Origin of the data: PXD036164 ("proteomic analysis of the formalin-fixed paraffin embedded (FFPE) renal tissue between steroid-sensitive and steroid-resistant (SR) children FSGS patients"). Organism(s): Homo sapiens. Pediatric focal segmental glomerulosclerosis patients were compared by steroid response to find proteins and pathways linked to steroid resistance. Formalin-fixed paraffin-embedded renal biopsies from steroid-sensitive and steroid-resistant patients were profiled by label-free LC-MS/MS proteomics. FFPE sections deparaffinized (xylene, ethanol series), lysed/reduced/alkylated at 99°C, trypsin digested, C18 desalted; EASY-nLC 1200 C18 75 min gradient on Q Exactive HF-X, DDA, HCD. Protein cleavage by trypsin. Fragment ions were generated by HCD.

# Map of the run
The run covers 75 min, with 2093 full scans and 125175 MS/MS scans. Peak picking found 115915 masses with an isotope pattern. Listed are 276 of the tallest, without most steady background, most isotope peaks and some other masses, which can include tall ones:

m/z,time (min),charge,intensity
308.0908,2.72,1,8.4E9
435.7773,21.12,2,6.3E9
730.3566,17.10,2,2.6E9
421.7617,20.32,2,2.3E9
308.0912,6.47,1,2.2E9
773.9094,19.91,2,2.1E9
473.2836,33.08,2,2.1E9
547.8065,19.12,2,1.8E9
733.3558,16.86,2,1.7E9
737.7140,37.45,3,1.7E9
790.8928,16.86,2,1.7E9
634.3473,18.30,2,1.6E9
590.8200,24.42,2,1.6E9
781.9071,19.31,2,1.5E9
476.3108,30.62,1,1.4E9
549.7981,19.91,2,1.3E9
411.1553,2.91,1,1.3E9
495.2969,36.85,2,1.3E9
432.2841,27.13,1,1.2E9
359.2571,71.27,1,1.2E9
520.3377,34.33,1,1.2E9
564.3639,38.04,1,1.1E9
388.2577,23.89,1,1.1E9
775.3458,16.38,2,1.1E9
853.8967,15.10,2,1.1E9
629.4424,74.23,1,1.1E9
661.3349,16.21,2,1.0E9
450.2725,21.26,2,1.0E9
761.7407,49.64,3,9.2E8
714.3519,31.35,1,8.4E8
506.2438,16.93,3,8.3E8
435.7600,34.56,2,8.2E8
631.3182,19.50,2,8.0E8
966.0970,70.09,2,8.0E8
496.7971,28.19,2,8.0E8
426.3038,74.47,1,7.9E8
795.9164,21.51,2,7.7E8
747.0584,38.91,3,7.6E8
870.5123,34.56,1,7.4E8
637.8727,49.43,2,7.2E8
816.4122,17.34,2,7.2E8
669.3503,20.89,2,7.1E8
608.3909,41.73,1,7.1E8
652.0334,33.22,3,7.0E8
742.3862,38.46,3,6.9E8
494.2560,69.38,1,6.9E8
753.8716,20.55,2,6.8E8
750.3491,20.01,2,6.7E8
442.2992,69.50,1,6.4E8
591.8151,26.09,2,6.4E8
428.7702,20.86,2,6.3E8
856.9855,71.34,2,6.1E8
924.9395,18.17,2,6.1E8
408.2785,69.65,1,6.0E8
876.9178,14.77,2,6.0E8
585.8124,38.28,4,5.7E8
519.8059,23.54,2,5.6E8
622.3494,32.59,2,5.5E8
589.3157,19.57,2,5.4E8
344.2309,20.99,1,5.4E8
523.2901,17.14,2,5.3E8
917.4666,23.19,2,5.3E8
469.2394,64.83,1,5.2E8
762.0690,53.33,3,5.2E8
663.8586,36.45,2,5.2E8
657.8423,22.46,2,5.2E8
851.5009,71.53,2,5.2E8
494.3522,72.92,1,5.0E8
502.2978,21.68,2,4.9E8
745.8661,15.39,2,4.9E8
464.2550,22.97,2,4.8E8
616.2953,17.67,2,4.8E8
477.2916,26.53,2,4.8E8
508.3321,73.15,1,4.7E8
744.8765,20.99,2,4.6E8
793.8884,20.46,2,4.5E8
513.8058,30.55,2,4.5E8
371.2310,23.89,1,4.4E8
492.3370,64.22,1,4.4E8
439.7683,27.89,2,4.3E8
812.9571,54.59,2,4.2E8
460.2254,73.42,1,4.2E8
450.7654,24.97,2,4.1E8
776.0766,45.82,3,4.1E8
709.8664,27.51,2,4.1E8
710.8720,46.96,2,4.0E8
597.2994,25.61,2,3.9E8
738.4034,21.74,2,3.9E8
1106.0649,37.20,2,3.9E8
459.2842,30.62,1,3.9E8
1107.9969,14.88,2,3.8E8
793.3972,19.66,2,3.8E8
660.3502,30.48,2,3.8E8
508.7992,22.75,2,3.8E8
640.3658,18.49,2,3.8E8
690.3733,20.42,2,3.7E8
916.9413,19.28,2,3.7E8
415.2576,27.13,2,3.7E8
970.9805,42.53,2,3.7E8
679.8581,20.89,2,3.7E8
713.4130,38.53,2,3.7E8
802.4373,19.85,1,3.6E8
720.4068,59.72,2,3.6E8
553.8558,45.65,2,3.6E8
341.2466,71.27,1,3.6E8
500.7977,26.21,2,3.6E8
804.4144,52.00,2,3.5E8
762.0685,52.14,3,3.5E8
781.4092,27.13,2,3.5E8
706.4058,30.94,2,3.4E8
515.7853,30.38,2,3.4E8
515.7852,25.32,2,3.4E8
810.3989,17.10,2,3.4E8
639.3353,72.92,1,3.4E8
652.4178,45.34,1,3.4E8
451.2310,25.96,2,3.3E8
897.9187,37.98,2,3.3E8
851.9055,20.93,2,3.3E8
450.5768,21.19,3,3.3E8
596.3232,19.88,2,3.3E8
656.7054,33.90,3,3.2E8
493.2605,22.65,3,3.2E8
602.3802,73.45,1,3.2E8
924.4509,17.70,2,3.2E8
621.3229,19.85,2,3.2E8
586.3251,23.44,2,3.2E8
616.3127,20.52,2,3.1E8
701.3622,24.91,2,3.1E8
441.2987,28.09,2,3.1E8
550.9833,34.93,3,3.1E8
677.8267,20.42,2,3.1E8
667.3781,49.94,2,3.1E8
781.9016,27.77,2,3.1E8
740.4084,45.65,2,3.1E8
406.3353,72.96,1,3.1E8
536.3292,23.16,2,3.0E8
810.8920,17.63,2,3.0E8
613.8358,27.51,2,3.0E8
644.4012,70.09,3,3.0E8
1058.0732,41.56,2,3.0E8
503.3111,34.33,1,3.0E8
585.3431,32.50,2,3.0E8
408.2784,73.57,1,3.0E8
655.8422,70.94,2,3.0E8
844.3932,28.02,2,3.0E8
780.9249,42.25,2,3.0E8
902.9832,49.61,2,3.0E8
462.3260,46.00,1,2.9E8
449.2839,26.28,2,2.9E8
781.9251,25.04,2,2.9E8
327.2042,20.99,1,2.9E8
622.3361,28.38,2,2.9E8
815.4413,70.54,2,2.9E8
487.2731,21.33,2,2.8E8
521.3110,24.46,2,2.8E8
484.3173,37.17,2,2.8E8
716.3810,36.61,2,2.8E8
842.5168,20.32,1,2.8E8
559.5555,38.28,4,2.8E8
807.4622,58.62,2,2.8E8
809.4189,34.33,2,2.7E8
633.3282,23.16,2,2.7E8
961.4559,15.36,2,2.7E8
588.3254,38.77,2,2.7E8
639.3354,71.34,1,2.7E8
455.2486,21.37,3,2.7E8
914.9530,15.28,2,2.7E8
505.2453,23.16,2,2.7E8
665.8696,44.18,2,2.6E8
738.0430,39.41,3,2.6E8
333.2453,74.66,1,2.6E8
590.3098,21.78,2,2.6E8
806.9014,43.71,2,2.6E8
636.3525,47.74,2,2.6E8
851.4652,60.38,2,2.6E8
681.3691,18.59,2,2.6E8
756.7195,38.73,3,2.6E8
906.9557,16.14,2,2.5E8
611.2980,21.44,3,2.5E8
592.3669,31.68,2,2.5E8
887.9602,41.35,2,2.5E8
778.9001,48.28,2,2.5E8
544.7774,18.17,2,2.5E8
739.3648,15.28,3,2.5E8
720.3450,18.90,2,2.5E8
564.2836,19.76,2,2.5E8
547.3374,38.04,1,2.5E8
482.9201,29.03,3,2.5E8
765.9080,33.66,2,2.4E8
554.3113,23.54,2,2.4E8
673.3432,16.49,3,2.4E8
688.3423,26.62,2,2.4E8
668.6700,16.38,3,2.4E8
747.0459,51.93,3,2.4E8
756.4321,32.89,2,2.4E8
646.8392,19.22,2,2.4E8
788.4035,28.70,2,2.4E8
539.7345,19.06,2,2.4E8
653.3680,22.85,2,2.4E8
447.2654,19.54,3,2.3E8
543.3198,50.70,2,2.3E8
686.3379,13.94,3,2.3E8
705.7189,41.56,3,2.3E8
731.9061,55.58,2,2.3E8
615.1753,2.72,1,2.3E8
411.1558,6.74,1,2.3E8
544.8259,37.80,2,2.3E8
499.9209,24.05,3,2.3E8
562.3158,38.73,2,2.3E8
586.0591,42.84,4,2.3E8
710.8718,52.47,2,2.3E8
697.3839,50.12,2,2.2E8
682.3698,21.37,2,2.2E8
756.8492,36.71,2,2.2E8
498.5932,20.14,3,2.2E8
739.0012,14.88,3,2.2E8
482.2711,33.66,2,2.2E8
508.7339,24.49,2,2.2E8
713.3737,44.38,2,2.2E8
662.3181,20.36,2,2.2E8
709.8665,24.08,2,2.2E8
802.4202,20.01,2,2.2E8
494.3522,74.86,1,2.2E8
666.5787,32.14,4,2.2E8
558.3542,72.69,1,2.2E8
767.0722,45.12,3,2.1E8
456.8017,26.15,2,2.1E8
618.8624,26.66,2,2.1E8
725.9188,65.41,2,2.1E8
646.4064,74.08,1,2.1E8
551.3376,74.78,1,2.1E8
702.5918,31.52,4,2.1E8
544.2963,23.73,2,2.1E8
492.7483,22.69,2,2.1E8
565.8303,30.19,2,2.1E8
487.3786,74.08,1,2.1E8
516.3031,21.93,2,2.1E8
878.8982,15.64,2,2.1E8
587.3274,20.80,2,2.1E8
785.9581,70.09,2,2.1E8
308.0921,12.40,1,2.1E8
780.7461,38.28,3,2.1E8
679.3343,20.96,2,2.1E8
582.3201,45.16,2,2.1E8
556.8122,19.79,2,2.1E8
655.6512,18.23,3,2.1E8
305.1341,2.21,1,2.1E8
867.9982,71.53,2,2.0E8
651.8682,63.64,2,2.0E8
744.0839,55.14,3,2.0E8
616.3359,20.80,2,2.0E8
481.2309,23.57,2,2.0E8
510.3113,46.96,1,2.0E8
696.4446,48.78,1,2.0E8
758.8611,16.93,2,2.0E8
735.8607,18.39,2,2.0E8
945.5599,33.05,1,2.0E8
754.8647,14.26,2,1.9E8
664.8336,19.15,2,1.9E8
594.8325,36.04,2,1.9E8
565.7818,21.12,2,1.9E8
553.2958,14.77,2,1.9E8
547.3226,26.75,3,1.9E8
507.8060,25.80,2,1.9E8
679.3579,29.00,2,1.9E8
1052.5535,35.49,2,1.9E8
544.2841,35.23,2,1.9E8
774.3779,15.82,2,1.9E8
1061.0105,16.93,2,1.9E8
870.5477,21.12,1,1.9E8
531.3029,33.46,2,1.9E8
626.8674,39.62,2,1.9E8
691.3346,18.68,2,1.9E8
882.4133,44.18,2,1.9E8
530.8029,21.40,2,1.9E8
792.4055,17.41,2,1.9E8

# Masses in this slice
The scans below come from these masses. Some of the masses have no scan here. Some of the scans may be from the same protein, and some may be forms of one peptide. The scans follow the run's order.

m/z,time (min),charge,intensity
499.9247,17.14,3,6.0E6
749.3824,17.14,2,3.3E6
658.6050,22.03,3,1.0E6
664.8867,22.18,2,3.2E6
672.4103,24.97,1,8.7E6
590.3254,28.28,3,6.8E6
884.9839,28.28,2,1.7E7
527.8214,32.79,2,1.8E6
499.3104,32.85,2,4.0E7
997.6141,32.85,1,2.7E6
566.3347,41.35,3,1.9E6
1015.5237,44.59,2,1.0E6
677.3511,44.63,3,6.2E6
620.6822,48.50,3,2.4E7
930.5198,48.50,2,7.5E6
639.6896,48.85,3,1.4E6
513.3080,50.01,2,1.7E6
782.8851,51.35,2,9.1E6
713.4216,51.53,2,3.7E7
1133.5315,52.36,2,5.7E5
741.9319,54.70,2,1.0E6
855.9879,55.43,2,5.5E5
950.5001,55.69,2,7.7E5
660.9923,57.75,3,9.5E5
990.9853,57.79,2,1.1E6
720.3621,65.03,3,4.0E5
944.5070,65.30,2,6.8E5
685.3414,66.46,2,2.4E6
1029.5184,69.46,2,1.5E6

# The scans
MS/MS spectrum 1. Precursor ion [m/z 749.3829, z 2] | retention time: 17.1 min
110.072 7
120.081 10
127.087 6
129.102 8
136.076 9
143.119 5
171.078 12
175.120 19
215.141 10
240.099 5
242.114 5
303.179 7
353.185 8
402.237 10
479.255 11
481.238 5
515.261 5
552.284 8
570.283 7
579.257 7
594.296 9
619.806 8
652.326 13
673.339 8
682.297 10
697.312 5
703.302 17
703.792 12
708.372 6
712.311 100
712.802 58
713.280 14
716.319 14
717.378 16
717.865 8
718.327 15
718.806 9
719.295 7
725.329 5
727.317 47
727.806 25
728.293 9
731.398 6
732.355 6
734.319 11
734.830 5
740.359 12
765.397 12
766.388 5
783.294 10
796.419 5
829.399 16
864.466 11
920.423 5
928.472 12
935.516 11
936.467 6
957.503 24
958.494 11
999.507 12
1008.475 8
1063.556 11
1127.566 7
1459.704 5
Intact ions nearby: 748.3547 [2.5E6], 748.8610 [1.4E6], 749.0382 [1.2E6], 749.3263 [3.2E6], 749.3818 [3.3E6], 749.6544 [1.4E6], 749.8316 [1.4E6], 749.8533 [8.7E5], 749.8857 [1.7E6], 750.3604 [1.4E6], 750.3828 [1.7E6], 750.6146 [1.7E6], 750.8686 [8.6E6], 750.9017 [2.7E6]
Identified fragments:
immonium H 110.072
y1 175.120
a2 215.141
y2 303.179
b3-H2O 353.185
b4-H2O 481.238
y4-CH4SO 515.261
b5-H2O 552.284
b5 570.283
y4 579.257
y10-NH3(2+) 619.806
b6-NH3 652.326
y5 716.319
precursor-CH4SO(2+) 717.378
y6-CH4SO 765.397
y6 829.399
y7-CH4SO 864.466
y7 928.472
y8 999.507
y9 1127.566
Potential peptides:
  ELQQAVLHM[+15.9949]EQR (99%)

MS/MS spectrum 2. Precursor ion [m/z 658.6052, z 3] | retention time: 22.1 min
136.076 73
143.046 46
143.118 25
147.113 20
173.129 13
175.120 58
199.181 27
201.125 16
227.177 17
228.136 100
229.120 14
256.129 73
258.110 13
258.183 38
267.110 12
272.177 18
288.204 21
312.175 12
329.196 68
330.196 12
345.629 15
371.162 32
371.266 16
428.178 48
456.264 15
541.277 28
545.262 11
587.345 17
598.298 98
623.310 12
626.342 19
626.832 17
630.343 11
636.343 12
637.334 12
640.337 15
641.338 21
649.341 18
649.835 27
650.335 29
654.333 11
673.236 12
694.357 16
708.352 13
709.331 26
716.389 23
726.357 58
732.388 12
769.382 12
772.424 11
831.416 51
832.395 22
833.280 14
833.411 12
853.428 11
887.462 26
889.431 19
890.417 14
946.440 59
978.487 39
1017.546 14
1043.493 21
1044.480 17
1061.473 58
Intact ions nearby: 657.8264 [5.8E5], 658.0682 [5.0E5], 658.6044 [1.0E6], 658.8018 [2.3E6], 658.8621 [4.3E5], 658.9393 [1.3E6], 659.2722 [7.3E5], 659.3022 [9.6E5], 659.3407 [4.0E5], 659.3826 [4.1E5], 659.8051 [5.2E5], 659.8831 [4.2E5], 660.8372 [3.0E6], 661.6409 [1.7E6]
Identified fragments: no assignments
Potential peptides: no confident match

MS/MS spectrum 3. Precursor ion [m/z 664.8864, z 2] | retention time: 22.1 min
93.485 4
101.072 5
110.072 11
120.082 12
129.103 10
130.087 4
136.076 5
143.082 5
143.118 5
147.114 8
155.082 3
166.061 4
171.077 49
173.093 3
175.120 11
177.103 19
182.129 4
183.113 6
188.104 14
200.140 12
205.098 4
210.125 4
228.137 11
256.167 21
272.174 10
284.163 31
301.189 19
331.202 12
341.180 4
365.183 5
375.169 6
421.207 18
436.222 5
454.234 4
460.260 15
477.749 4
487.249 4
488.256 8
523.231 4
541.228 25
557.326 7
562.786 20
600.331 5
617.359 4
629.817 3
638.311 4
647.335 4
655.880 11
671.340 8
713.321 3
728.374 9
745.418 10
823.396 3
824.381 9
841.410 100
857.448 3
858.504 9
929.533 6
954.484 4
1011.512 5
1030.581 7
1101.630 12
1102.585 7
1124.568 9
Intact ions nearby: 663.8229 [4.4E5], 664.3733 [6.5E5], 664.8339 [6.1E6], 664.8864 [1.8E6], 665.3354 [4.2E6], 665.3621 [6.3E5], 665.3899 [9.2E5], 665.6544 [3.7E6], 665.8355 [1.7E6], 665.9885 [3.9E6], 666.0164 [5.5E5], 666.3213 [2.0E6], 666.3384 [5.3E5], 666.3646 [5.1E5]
Identified fragments:
immonium Q 101.072
y1-H2O 129.103
y1-NH3 130.087
y1 147.114
a2 200.140
b2-H2O 210.125
b2 228.137
y4 460.260
precursor-H2O(2+) 655.880
y8 929.533
y9 1030.581
y10 1101.630
Potential peptides:
  INATEVLKQQGK (90%)

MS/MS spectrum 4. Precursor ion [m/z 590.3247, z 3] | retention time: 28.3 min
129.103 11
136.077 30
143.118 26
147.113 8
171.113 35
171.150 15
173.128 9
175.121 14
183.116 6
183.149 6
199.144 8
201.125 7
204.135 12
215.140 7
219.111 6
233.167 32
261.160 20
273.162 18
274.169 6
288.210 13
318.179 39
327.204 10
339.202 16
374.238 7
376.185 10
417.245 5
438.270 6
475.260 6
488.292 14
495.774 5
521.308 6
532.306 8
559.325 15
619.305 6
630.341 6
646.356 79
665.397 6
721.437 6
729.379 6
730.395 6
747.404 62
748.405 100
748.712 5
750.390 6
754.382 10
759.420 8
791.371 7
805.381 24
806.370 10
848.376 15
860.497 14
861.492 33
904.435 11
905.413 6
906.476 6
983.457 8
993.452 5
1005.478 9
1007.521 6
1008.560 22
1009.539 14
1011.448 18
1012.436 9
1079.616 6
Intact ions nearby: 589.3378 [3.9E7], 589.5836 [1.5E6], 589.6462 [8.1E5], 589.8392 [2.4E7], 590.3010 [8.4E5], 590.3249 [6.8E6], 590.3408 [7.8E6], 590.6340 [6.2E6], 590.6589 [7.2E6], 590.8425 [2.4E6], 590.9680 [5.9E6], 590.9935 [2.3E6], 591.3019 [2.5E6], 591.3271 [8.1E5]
Identified fragments:
y1-H2O 129.103
y1 147.113
a2 171.150
b2 199.144
y2 261.160
b3 327.204
y3 376.185
y4 475.260
b6 665.397
y7 805.381
y8 904.435
y9 1005.478
Potential peptides:
  VVQPIQVTVSENVDNK (90%)

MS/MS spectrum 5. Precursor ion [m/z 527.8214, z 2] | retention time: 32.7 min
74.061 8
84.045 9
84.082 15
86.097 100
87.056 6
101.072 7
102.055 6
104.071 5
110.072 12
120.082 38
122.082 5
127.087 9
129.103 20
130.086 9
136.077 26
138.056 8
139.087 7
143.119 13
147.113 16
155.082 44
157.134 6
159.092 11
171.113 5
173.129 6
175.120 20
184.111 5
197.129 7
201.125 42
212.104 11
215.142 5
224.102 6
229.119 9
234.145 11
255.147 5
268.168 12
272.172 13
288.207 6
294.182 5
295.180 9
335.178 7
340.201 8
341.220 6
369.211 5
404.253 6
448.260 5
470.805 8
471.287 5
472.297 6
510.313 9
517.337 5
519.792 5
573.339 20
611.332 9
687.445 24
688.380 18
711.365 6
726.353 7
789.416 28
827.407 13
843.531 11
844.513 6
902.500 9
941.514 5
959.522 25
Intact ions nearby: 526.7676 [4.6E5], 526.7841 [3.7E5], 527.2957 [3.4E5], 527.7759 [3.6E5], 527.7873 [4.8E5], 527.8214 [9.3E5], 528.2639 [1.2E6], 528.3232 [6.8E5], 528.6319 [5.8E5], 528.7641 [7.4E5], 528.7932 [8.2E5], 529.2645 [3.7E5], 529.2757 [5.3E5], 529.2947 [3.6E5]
Identified fragments:
immonium K-NH3 84.082
immonium L/I 86.097
a1 87.056
y1-H2O 129.103
y1-NH3 130.086
y1 147.113
a2 184.111
b2 212.104
y2 234.145
internal GLLG 341.220
y4 404.253
y5 517.337
y7 687.445
y9 843.531
Potential peptides:
  [+57.0215]-GPGVGLLGISK (50%)

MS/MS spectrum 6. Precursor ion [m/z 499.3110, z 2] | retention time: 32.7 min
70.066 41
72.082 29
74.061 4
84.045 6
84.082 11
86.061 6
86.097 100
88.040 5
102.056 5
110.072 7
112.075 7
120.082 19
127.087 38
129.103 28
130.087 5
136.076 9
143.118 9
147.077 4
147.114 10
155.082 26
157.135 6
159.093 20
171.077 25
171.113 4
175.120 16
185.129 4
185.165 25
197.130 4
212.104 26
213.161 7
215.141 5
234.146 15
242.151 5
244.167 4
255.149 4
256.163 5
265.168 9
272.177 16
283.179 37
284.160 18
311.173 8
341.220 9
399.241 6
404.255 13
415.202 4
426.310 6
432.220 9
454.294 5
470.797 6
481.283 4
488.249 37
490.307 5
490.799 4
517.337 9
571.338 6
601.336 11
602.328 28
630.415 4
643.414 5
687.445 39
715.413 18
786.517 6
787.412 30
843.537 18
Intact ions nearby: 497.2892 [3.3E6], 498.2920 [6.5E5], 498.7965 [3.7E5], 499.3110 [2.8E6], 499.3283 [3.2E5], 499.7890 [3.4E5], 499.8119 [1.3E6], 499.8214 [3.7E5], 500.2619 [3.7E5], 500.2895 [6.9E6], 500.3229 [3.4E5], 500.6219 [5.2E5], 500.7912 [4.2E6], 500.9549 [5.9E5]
Identified fragments:
immonium P 70.066
immonium V 72.082
immonium K-NH3 84.082
immonium L/I 86.097
a2 127.087
y1-H2O 129.103
y1-NH3 130.087
internal GL-CO 143.118
y1 147.114
b2 155.082
internal GL 171.113
b3 212.104
y2 234.146
a4 283.179
b4 311.173
internal GLLG 341.220
y4 404.255
y10(2+) 470.797
b6 481.283
precursor-H2O(2+) 490.307
precursor-NH3(2+) 490.799
y5 517.337
y7 687.445
y8 786.517
y9 843.537
Potential peptides:
  GPGVGLLGISK (99%)

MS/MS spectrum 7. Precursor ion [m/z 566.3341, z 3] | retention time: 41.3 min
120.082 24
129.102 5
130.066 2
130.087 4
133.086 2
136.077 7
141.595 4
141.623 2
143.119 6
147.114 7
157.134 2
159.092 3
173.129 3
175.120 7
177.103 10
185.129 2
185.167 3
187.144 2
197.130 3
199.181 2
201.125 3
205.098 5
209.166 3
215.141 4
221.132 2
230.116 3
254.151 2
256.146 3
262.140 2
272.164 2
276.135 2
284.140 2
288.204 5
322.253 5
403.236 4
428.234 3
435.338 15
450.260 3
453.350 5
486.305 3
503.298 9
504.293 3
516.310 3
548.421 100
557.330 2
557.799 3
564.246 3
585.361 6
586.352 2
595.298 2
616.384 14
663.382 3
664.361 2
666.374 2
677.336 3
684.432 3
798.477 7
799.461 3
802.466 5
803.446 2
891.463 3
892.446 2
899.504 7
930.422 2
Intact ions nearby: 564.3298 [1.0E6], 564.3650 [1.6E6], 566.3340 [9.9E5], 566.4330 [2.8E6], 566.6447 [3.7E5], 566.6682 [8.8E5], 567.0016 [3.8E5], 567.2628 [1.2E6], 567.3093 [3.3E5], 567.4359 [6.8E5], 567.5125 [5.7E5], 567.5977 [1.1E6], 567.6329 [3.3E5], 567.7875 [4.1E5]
Identified fragments:
immonium W 159.092
y1 175.120
b2-H2O 254.151
b2 272.164
y7(2+) 450.260
y4 503.298
b5 585.361
y5 616.384
b6 684.432
b7 798.477
y6 802.466
y7 899.504
Potential peptides:
  EK[+14.0157]TLVVNPWLTQVR (65%)
  E[+14.0157]KTLVVNPWLTQVR (25%)

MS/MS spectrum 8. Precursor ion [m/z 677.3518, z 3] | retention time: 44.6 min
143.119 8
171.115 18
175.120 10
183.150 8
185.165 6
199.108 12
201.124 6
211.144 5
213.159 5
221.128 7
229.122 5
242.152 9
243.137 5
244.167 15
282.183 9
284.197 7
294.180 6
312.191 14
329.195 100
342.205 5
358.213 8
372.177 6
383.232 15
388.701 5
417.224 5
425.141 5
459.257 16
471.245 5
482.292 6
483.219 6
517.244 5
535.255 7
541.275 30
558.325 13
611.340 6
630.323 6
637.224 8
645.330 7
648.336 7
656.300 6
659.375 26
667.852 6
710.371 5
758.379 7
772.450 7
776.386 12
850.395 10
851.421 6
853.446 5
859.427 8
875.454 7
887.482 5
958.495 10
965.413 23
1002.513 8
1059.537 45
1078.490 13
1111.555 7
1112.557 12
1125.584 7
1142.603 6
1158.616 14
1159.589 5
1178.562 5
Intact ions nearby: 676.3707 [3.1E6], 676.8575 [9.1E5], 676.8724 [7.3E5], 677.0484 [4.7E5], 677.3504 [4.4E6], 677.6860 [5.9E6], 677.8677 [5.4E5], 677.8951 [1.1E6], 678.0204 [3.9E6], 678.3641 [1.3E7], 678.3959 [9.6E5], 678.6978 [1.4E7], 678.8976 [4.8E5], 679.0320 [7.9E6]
Identified fragments:
a2 171.115
y1 175.120
internal PL-CO 183.150
b2 199.108
internal PL 211.144
internal EL 243.137
internal PLA 282.183
a3 284.197
b3-H2O 294.180
b3 312.191
y3 329.195
internal VEL 342.205
internal ELE 372.177
b4 383.232
internal DGHD 425.141
internal VELE 471.245
b5 482.292
y5 541.275
b6 611.340
y6 656.300
y8 850.395
b16(2+) 851.421
y9 965.413
y10 1078.490
Potential peptides:
  TPLAVELEVLDGHDPDPGR (99%)
Probable second peptide in the scan: LVAIVDVIDQNR (2+, m/z 677.90): b2 213.159, y3 417.224, y5 645.330, y7 859.427, y8 958.495

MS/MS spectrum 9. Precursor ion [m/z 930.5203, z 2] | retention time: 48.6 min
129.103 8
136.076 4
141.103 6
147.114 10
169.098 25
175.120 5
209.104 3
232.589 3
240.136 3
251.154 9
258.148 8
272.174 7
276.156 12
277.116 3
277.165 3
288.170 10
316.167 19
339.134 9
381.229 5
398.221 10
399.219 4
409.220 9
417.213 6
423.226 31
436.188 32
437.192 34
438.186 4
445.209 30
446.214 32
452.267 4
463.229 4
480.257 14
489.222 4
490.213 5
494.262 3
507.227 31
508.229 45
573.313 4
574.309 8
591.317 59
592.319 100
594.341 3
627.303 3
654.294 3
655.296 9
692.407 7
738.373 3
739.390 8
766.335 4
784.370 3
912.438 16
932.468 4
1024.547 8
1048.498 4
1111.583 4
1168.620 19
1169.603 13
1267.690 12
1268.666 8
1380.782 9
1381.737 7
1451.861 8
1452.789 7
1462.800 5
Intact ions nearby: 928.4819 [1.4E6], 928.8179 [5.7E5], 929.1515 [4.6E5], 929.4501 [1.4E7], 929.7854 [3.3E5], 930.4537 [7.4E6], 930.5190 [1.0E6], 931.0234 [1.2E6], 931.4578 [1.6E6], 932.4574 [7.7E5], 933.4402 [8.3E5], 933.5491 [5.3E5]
Identified fragments:
y1 175.120
y2 272.174
a4 381.229
b4 409.220
b5 480.257
b7 692.407
y9 1024.547
y10 1111.583
y11 1168.620
y12 1267.690
y13 1380.782
Potential peptides:
  ASLHALVGSPIIWGGEPR (90%)

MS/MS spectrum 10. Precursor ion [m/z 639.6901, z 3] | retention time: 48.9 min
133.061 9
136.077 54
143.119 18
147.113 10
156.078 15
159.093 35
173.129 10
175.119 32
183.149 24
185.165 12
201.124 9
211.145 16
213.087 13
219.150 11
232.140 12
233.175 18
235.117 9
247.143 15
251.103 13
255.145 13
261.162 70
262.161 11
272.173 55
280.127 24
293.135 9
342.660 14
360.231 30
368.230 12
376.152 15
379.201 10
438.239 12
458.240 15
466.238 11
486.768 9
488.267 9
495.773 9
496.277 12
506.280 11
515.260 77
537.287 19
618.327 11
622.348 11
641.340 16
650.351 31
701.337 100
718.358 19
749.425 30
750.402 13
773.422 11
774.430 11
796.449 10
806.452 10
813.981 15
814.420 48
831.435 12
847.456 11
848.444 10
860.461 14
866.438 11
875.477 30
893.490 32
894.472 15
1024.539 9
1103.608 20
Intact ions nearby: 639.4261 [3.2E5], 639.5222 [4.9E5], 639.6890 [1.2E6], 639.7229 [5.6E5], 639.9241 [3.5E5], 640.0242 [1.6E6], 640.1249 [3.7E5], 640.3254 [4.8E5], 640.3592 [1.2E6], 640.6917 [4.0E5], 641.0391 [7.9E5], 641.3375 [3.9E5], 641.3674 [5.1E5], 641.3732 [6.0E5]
Relative to scan 9, the neutral mass is about 57.02 Da heavier. The peaks in common include scan 9's y1, y2 and y9. Moved by the same mass: that scan's b4 to 466.238, b5 to 537.287, b7 to 749.425.
Identified fragments:
immonium W 159.093
internal SL-CO 173.129
y1 175.119
internal PI-CO 183.149
internal SL 201.124
internal PI 211.145
y2-NH3 255.145
y2 272.173
y6-NH3(2+) 342.660
b9-H2O(2+) 438.239
y4 458.240
b4 466.238
b10-H2O(2+) 486.768
b10(2+) 495.773
y5 515.260
b5 537.287
b6 650.351
y6 701.337
b7 749.425
b8 806.452
y7 814.420
b9-H2O 875.477
b9 893.490
y9 1024.539
b11 1103.608
Potential peptides:
  ASLH[+57.0215]ALVGSPIIWGGEPR (55%)
  [+57.0215]-ASLHALVGSPIIWGGEPR (10%)

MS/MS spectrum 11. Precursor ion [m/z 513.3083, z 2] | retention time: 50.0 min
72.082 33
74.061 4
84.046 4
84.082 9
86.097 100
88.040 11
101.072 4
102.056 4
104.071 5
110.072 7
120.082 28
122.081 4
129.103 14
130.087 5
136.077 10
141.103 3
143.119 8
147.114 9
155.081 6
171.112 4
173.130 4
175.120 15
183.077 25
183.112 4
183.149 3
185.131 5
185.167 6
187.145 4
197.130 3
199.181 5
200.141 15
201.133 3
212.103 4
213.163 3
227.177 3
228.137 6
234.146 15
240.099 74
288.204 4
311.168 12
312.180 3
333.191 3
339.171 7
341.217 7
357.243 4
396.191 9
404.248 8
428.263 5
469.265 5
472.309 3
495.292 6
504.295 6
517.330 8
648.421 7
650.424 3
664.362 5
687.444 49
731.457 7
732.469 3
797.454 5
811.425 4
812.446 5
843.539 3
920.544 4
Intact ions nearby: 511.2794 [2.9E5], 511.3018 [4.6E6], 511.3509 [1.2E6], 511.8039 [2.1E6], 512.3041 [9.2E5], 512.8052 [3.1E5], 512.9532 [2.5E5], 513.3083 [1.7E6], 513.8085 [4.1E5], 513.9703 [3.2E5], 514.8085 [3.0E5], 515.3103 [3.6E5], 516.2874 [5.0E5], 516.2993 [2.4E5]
Compared with scan 6, this peptide measures about 27.99 Da heavier. Shared peaks include that scan's y1, y2, y4, y5, y7 and y9. Moved by the same mass: that scan's b2 to 183.077, b3 to 240.099, b4 to 339.171.
Identified fragments:
immonium V 72.082
immonium K-NH3 84.082
immonium L/I 86.097
y1-H2O 129.103
y1-NH3 130.087
internal GL-CO 143.119
y1 147.114
a2 155.081
internal GL 171.112
b2 183.077
internal LL-CO 199.181
a3 212.103
internal LL 227.177
y2 234.146
b3 240.099
b4 339.171
b5 396.191
y4 404.248
precursor-H2O(2+) 504.295
y5 517.330
y7 687.444
y9 843.539
Potential peptides:
  [+27.9949]-GPGVGLLGISK (90%)

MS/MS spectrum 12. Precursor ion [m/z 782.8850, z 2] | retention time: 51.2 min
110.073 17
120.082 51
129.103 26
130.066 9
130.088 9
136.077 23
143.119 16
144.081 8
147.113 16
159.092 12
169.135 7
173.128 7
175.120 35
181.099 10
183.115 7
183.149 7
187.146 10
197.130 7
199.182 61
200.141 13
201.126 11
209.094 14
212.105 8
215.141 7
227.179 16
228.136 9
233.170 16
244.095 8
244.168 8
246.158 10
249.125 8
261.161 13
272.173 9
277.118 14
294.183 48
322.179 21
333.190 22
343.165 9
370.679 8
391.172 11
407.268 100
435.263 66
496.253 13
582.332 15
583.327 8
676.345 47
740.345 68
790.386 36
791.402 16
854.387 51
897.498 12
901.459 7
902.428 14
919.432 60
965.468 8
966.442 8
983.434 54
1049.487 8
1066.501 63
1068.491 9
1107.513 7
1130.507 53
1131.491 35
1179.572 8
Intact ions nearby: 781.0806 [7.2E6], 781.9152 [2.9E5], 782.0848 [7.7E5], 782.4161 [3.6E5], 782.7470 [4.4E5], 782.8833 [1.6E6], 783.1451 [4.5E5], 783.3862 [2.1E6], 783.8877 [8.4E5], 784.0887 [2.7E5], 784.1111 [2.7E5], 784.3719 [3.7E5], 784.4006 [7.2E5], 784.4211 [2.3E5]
Identified fragments:
immonium F 120.082
immonium Y 136.077
y1 175.120
a2 181.099
internal II-CO 199.182
b2 209.094
internal NP 212.105
internal II 227.179
internal EN 244.095
y2 246.158
internal FE-CO 249.125
internal IF 261.161
internal FE 277.118
a3 294.183
b3 322.179
y3 333.190
y6(2+) 370.679
a4 407.268
b4 435.263
y4 496.253
b5 582.332
y6-CH4SO 676.345
y6 740.345
y7-CH4SO 790.386
y7 854.387
y8-CH4SO 919.432
y8 983.434
y9-CH4SO 1066.501
y9 1130.507
Potential peptides:
  [-17.0265]-QPIIFENPM[+15.9949]YSAR (99%)

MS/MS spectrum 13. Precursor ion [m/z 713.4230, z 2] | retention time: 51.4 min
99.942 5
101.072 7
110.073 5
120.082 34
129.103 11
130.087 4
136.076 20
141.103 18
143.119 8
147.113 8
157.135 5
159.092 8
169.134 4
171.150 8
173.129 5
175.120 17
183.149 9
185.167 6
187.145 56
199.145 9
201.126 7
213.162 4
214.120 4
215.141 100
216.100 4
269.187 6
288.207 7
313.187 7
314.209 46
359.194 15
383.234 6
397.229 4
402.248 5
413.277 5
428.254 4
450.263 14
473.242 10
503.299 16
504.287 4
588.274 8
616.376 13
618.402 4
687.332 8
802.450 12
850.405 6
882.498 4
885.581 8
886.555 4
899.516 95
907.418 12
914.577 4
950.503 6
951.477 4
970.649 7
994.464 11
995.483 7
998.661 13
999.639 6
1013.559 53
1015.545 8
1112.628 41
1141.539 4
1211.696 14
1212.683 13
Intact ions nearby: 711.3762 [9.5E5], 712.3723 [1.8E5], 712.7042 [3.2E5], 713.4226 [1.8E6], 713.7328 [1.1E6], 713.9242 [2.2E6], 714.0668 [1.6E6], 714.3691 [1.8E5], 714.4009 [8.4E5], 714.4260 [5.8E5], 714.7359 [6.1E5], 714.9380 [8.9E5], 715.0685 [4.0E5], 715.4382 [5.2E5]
Identified fragments:
immonium Q 101.072
immonium W 159.092
internal VV-CO 171.150
y1 175.120
internal LV-CO 185.167
a2 187.145
internal VV 199.145
internal LV 213.162
internal VN 214.120
b2 215.141
internal VVN 313.187
b3 314.209
y3 402.248
b4 413.277
y7(2+) 450.263
y4 503.299
y5 616.376
y7 899.516
y8 1013.559
y9 1112.628
y10 1211.696
Potential peptides:
  TLVVNPWLTQVR (99%)

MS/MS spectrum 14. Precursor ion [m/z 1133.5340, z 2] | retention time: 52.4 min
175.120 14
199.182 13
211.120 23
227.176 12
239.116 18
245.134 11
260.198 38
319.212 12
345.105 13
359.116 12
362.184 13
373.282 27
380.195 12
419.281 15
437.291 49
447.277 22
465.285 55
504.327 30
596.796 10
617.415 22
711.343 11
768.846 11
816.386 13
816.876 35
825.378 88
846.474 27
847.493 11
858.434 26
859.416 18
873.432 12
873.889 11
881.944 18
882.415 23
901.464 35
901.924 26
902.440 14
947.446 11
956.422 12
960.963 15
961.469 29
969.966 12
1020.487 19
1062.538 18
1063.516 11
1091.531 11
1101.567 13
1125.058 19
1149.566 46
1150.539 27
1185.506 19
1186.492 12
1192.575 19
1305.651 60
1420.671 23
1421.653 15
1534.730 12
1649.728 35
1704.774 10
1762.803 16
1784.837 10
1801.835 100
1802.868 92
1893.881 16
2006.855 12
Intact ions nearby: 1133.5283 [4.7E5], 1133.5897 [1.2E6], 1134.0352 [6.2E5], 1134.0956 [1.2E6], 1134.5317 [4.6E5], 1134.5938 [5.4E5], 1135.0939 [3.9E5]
Identified fragments:
y1 175.120
b4 359.116
y8 858.434
y10 1062.538
y11 1149.566
b12-H2O 1186.492
y13 1305.651
Potential peptides:
  [+27.9949]-SGADLNM[+15.9949]DIGVSGFGPETAIDR (30%)

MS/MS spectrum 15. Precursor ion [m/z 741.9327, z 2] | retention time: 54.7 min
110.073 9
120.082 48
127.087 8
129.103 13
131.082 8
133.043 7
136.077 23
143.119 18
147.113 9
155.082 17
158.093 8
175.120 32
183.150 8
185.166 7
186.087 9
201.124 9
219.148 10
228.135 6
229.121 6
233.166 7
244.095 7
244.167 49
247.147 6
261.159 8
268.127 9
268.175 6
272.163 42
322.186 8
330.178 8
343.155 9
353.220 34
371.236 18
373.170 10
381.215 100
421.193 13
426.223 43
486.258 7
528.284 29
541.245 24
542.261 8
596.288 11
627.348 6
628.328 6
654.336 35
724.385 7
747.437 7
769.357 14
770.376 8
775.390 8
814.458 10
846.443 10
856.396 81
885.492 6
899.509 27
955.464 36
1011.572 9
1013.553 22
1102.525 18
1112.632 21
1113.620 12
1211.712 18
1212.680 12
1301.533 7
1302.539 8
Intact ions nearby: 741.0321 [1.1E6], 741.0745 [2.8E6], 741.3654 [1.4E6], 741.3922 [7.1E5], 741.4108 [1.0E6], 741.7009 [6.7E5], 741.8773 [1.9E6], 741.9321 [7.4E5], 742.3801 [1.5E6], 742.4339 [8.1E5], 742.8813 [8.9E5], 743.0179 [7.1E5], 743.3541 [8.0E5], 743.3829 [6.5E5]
Identified fragments: no assignments
Potential peptides: no confident match

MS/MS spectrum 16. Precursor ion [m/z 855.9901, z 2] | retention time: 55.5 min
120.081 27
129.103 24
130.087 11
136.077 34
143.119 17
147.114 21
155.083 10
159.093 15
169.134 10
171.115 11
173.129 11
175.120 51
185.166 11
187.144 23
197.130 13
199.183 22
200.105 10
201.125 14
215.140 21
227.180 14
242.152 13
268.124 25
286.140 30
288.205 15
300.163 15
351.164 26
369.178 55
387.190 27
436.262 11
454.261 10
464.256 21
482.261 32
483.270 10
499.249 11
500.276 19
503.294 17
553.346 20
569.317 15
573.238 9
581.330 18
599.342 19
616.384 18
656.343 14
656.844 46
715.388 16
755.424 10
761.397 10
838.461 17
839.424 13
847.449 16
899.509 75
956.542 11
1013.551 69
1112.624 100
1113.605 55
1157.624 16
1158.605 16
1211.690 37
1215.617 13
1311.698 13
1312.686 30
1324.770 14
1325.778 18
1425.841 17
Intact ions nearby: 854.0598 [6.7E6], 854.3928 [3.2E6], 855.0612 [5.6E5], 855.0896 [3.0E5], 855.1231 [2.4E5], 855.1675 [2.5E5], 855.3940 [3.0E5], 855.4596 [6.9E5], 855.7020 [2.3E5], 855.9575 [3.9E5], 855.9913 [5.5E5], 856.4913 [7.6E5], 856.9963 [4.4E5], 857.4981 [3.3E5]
Compared with scan 13, this peptide measures about 285.13 Da heavier. Shared peaks include that scan's y1, y4, y5, y7, y8, y9 and y10. Moved by the same mass: scan 13's b2 to 500.276 (b4 here), b3 to 599.342 (b5 here).
Identified fragments:
immonium W 159.093
y1 175.120
internal TL-CO 187.144
internal TL-H2O 197.130
internal TL 215.140
b2-H2O 268.124
b2 286.140
b3-H2O 369.178
b3 387.190
b4-H2O 482.261
b4 500.276
y4 503.294
b5-H2O 581.330
b5 599.342
y5 616.384
y7 899.509
y8 1013.551
y9 1112.624
y10 1211.690
y11 1324.770
y11 isotope 1325.778
y12 1425.841
Potential peptides:
  EK[+27.9949]TLVVNPWLTQVR (75%)
  [+27.9949]-EKTLVVNPWLTQVR (15%)

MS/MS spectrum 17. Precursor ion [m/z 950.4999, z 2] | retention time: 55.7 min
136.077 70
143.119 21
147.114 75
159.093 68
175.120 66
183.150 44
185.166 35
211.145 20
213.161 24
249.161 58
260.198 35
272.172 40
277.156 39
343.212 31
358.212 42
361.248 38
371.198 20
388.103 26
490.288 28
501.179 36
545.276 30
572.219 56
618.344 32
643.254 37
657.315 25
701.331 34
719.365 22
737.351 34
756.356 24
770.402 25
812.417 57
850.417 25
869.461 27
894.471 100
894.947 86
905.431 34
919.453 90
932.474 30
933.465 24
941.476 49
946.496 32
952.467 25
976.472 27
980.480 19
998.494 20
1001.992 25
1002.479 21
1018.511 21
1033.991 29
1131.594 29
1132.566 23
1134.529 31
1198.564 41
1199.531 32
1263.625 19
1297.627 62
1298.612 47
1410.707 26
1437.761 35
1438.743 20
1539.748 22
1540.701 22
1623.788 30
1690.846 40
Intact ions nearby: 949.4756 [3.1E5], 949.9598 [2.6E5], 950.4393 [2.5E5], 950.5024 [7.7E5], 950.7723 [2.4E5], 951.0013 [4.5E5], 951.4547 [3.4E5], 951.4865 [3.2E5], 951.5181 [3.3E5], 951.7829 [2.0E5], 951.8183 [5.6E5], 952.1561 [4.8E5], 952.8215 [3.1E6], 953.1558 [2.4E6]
Identified fragments:
immonium Y 136.077
y1 147.114
immonium W 159.093
a2 249.161
y2 260.198
b2 277.156
y3 361.248
y4 490.288
y10(2+) 618.344
y12(2+) 719.365
y13(2+) 812.417
precursor-H2O(2+) 941.476
y8 946.496
b9 1198.564
b10 1297.627
b11 1410.707
y12 1437.761
b12 1539.748
b13-NH3 1623.788
Potential peptides:
  IYWSDFK[+14.0157]EDVIETIK (50%)
  IYWSDFKE[+14.0157]DVIETIK (20%)
  IYWSDFKED[+14.0157]VIETIK (15%)

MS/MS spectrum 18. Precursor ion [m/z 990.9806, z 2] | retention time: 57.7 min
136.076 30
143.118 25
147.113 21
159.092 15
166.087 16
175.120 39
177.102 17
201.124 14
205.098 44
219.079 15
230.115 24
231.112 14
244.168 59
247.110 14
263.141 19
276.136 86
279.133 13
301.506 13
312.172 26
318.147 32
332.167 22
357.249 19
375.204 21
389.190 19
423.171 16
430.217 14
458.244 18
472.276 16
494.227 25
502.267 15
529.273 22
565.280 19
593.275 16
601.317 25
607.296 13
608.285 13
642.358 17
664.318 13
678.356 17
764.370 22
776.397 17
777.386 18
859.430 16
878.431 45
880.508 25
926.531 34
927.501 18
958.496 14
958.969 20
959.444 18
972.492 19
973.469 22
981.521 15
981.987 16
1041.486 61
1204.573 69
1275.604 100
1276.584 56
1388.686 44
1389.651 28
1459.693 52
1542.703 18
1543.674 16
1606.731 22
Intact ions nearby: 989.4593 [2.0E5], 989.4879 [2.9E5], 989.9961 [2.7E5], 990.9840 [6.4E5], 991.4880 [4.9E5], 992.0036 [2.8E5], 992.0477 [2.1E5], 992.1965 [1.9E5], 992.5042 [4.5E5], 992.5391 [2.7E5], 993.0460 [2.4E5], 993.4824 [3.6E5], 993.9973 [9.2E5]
Identified fragments:
immonium Y 136.076
y1 147.113
a2 177.102
b2 205.098
internal M[+15.9949]A 219.079
y2 244.168
internal VM[+15.9949] 247.110
b3 276.136
internal AVM[+15.9949] 318.147
internal M[+15.9949]AL 332.167
y3 357.249
b4 375.204
b5-CH4SO 458.244
y4 472.276
a6 565.280
b6 593.275
y5 601.317
b7-CH4SO 642.358
y6 764.370
b8 777.386
y7 878.431
precursor-H2O(2+) 981.987
y8 1041.486
y9 1204.573
y10 1275.604
y11 1388.686
y12 1459.693
y13 1606.731
Potential peptides:
  GFAVM[+15.9949]ALAYYNYEDLPK (99%)

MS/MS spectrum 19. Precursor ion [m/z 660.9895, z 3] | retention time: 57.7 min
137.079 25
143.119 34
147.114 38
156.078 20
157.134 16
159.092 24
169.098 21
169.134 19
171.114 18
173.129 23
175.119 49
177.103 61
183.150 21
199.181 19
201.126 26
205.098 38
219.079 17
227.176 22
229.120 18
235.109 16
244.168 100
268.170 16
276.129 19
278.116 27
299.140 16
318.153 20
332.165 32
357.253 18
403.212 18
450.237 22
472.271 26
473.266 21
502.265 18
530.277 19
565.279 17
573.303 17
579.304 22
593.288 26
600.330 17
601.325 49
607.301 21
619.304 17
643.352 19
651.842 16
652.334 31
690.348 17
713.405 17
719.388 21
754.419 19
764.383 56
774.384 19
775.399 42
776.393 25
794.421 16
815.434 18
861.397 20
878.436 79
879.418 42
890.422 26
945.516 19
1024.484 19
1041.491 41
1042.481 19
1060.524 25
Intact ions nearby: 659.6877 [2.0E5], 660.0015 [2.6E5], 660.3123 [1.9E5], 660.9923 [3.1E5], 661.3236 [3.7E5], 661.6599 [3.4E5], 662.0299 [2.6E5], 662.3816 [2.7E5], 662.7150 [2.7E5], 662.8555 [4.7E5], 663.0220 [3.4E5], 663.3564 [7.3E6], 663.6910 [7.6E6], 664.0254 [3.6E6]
Same neutral mass as scan 18, in a different charge state and at about the same time. Recurring here: that scan's y1, y2, y3, y4, y5, y6, y7 and y8.
Identified fragments:
y1 147.114
a2 177.103
b2 205.098
y2 244.168
b3 276.129
internal AVM[+15.9949] 318.153
internal M[+15.9949]AL 332.165
y3 357.253
y4 472.271
b6 593.288
y5 601.325
b8-CH4SO 713.405
y6 764.383
y7-NH3 861.397
y7 878.436
y8-NH3 1024.484
y8 1041.491
Potential peptides:
  GFAVM[+15.9949]ALAYYNYEDLPK (99%)

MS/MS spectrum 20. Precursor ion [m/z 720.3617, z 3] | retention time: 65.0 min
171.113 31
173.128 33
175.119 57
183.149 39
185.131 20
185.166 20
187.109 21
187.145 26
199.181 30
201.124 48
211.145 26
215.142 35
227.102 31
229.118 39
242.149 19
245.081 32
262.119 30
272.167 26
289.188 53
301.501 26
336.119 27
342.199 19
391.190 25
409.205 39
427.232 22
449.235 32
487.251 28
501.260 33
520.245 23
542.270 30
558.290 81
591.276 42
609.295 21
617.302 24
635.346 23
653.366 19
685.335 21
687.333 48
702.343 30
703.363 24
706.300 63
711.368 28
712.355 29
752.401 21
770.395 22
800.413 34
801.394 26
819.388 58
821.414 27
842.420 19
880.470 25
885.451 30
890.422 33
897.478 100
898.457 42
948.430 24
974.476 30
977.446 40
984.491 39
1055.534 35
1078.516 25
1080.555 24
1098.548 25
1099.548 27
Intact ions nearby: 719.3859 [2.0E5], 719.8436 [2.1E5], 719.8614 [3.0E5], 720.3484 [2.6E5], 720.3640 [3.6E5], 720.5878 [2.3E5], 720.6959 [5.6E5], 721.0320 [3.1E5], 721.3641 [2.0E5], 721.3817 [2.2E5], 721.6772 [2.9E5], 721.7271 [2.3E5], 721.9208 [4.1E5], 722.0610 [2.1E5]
Identified fragments: no assignments
Potential peptides: no confident match

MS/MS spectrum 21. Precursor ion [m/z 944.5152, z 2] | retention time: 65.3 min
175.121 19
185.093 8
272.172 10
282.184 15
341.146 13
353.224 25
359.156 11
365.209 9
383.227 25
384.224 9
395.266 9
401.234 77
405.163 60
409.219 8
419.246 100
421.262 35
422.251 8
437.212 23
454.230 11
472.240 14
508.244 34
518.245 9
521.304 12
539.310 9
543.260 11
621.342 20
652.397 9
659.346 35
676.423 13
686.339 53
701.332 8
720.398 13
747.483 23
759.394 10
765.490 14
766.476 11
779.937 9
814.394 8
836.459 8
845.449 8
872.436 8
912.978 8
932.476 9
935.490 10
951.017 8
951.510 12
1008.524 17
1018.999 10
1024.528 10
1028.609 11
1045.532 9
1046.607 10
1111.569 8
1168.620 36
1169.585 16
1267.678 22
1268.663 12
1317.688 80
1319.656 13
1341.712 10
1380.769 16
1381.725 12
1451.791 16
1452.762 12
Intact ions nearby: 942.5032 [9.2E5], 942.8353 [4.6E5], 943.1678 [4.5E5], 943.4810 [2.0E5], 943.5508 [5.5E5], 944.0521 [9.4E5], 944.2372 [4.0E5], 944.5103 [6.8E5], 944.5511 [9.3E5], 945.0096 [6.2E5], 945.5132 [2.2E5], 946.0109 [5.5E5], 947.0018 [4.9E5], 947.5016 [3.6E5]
Identified fragments: no assignments
Potential peptides: no peptide assigned

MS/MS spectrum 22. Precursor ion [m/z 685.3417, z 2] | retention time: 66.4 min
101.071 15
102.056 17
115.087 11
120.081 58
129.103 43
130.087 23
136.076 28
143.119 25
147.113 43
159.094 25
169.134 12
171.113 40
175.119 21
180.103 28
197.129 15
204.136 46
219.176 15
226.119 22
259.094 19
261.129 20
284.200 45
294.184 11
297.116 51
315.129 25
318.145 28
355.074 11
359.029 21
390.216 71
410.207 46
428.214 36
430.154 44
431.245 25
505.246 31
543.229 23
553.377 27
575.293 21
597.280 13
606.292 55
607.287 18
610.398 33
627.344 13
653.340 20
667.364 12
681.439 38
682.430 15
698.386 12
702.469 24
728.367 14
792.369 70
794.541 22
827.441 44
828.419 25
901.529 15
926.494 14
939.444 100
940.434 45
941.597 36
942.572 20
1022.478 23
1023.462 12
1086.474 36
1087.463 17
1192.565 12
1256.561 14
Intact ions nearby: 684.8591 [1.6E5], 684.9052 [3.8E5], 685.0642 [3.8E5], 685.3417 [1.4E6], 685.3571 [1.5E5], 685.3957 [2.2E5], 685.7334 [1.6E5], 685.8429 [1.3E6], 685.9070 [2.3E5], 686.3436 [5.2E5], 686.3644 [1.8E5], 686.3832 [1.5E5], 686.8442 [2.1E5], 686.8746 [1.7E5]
Identified fragments:
immonium F 120.081
y1-H2O 129.103
y1-NH3 130.087
a2 143.119
y1 147.113
immonium W 159.094
b2 171.113
y2 204.136
b3 284.200
y3 390.216
y4 505.246
y5 606.292
precursor-CH4SO(2+) 653.340
y6 792.369
y7 939.444
y8-CH4SO 1022.478
y8 1086.474
Potential peptides:
  LGLM[+15.9949]FWTDWGK (99%)

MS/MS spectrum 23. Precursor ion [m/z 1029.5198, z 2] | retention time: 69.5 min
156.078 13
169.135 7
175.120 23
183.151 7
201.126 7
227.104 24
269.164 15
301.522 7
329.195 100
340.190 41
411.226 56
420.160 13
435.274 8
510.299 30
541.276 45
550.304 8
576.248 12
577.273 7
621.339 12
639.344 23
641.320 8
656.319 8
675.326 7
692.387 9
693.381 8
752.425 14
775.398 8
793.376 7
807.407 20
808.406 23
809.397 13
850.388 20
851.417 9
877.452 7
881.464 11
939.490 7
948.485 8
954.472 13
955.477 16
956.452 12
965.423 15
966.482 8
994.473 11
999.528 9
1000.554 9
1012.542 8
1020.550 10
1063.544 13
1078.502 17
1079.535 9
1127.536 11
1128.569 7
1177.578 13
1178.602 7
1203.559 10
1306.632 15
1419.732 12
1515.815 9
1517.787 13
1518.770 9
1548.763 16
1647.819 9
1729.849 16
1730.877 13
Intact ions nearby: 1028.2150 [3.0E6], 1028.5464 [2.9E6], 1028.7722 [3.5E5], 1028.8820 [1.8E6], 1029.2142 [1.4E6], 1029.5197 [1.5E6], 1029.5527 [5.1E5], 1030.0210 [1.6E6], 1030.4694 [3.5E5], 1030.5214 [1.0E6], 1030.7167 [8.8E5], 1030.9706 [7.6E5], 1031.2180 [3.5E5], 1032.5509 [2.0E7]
Against scan 8, this peptide measures about 27.99 Da heavier. The peaks in common include scan 8's y1, y3, y5, y8, y9 and y10. Shifted by that mass: that scan's b2 to 227.104, b3 to 340.190, b4 to 411.226, b6 to 639.344.
Identified fragments:
y1 175.120
b2 227.104
y3 329.195
b3 340.190
b4 411.226
b5 510.299
y5 541.276
b6-H2O 621.339
b6 639.344
b7 752.425
y7 793.376
y8 850.388
y16-NH3(2+) 851.417
b8 881.464
y9 965.423
y10 1078.502
y11 1177.578
y12 1306.632
b14 1517.787
y14 1548.763
y15 1647.819
b16 1729.849
Potential peptides:
  [+27.9949]-TPLAVELEVLDGHDPDPGR (90%)

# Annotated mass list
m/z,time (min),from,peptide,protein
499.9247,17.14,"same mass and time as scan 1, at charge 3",ELQQAVLHM[+15.9949]EQR,NUCB1
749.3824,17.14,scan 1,ELQQAVLHM[+15.9949]EQR,NUCB1
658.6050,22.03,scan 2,no label,-
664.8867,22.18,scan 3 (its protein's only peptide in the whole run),INATEVLKQQGK,RC3H2 (rests on one peptide)
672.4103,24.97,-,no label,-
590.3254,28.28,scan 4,VVQPIQVTVSENVDNK,LRP2
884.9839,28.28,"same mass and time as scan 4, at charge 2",VVQPIQVTVSENVDNK,LRP2
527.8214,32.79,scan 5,[+57.0215]-GPGVGLLGISK (only a guess),"ACOT1 (or a close relative), if the peptide is right"
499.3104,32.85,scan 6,GPGVGLLGISK,ACOT1 (or a close relative)
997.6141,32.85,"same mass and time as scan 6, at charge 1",GPGVGLLGISK,ACOT1 (or a close relative)
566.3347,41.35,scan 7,EK[+14.0157]TLVVNPWLTQVR (site uncertain),LRP2
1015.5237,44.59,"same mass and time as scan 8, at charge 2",TPLAVELEVLDGHDPDPGR,ACOT1 (or a close relative)
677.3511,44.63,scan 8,TPLAVELEVLDGHDPDPGR,ACOT1 (or a close relative)
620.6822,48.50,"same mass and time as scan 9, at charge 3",ASLHALVGSPIIWGGEPR,ACOT1 (or a close relative)
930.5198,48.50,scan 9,ASLHALVGSPIIWGGEPR,ACOT1 (or a close relative)
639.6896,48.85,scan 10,ASLH[+57.0215]ALVGSPIIWGGEPR (uncertain),"ACOT1 (or a close relative), if the peptide is right"
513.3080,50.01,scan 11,[+27.9949]-GPGVGLLGISK,ACOT1 (or a close relative)
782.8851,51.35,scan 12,[-17.0265]-QPIIFENPM[+15.9949]YSAR,LRP2
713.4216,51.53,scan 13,TLVVNPWLTQVR,LRP2
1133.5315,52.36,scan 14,[+27.9949]-SGADLNM[+15.9949]DIGVSGFGPETAIDR (only a guess),"LRP2, if the peptide is right"
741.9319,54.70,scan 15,no label,-
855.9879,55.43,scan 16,EK[+27.9949]TLVVNPWLTQVR (site uncertain),LRP2
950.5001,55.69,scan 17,IYWSDFK[+14.0157]EDVIETIK (site uncertain),LRP2
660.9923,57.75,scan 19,GFAVM[+15.9949]ALAYYNYEDLPK,ACOT1 (or a close relative)
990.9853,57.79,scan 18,GFAVM[+15.9949]ALAYYNYEDLPK,ACOT1 (or a close relative)
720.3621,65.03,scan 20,no label,-
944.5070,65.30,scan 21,no label,-
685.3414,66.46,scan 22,LGLM[+15.9949]FWTDWGK,LRP2
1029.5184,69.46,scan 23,[+27.9949]-TPLAVELEVLDGHDPDPGR,ACOT1 (or a close relative)

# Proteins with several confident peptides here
- Scans 4, 7, 12, 13, 16, 17 and 22: 6 peptides of Low-density lipoprotein receptor-related protein 2 (LRP2, P98164). These scans cover residues 4196-4206, 4244-4258, 4306-4319, 4517-4529 and 4535-4550 of its 4655 residues. Scan 14 may belong here too.
- Scans 6, 8, 9, 11, 18, 19 and 23: 4 peptides of Acyl-coenzyme A thioesterase 1 (ACOT1, Q86TX2). These scans cover residues 100-118, 182-198, 223-233 and 372-389 of its 421 residues. Each could also come from a close relative. Scans 5 and 10 may belong here too.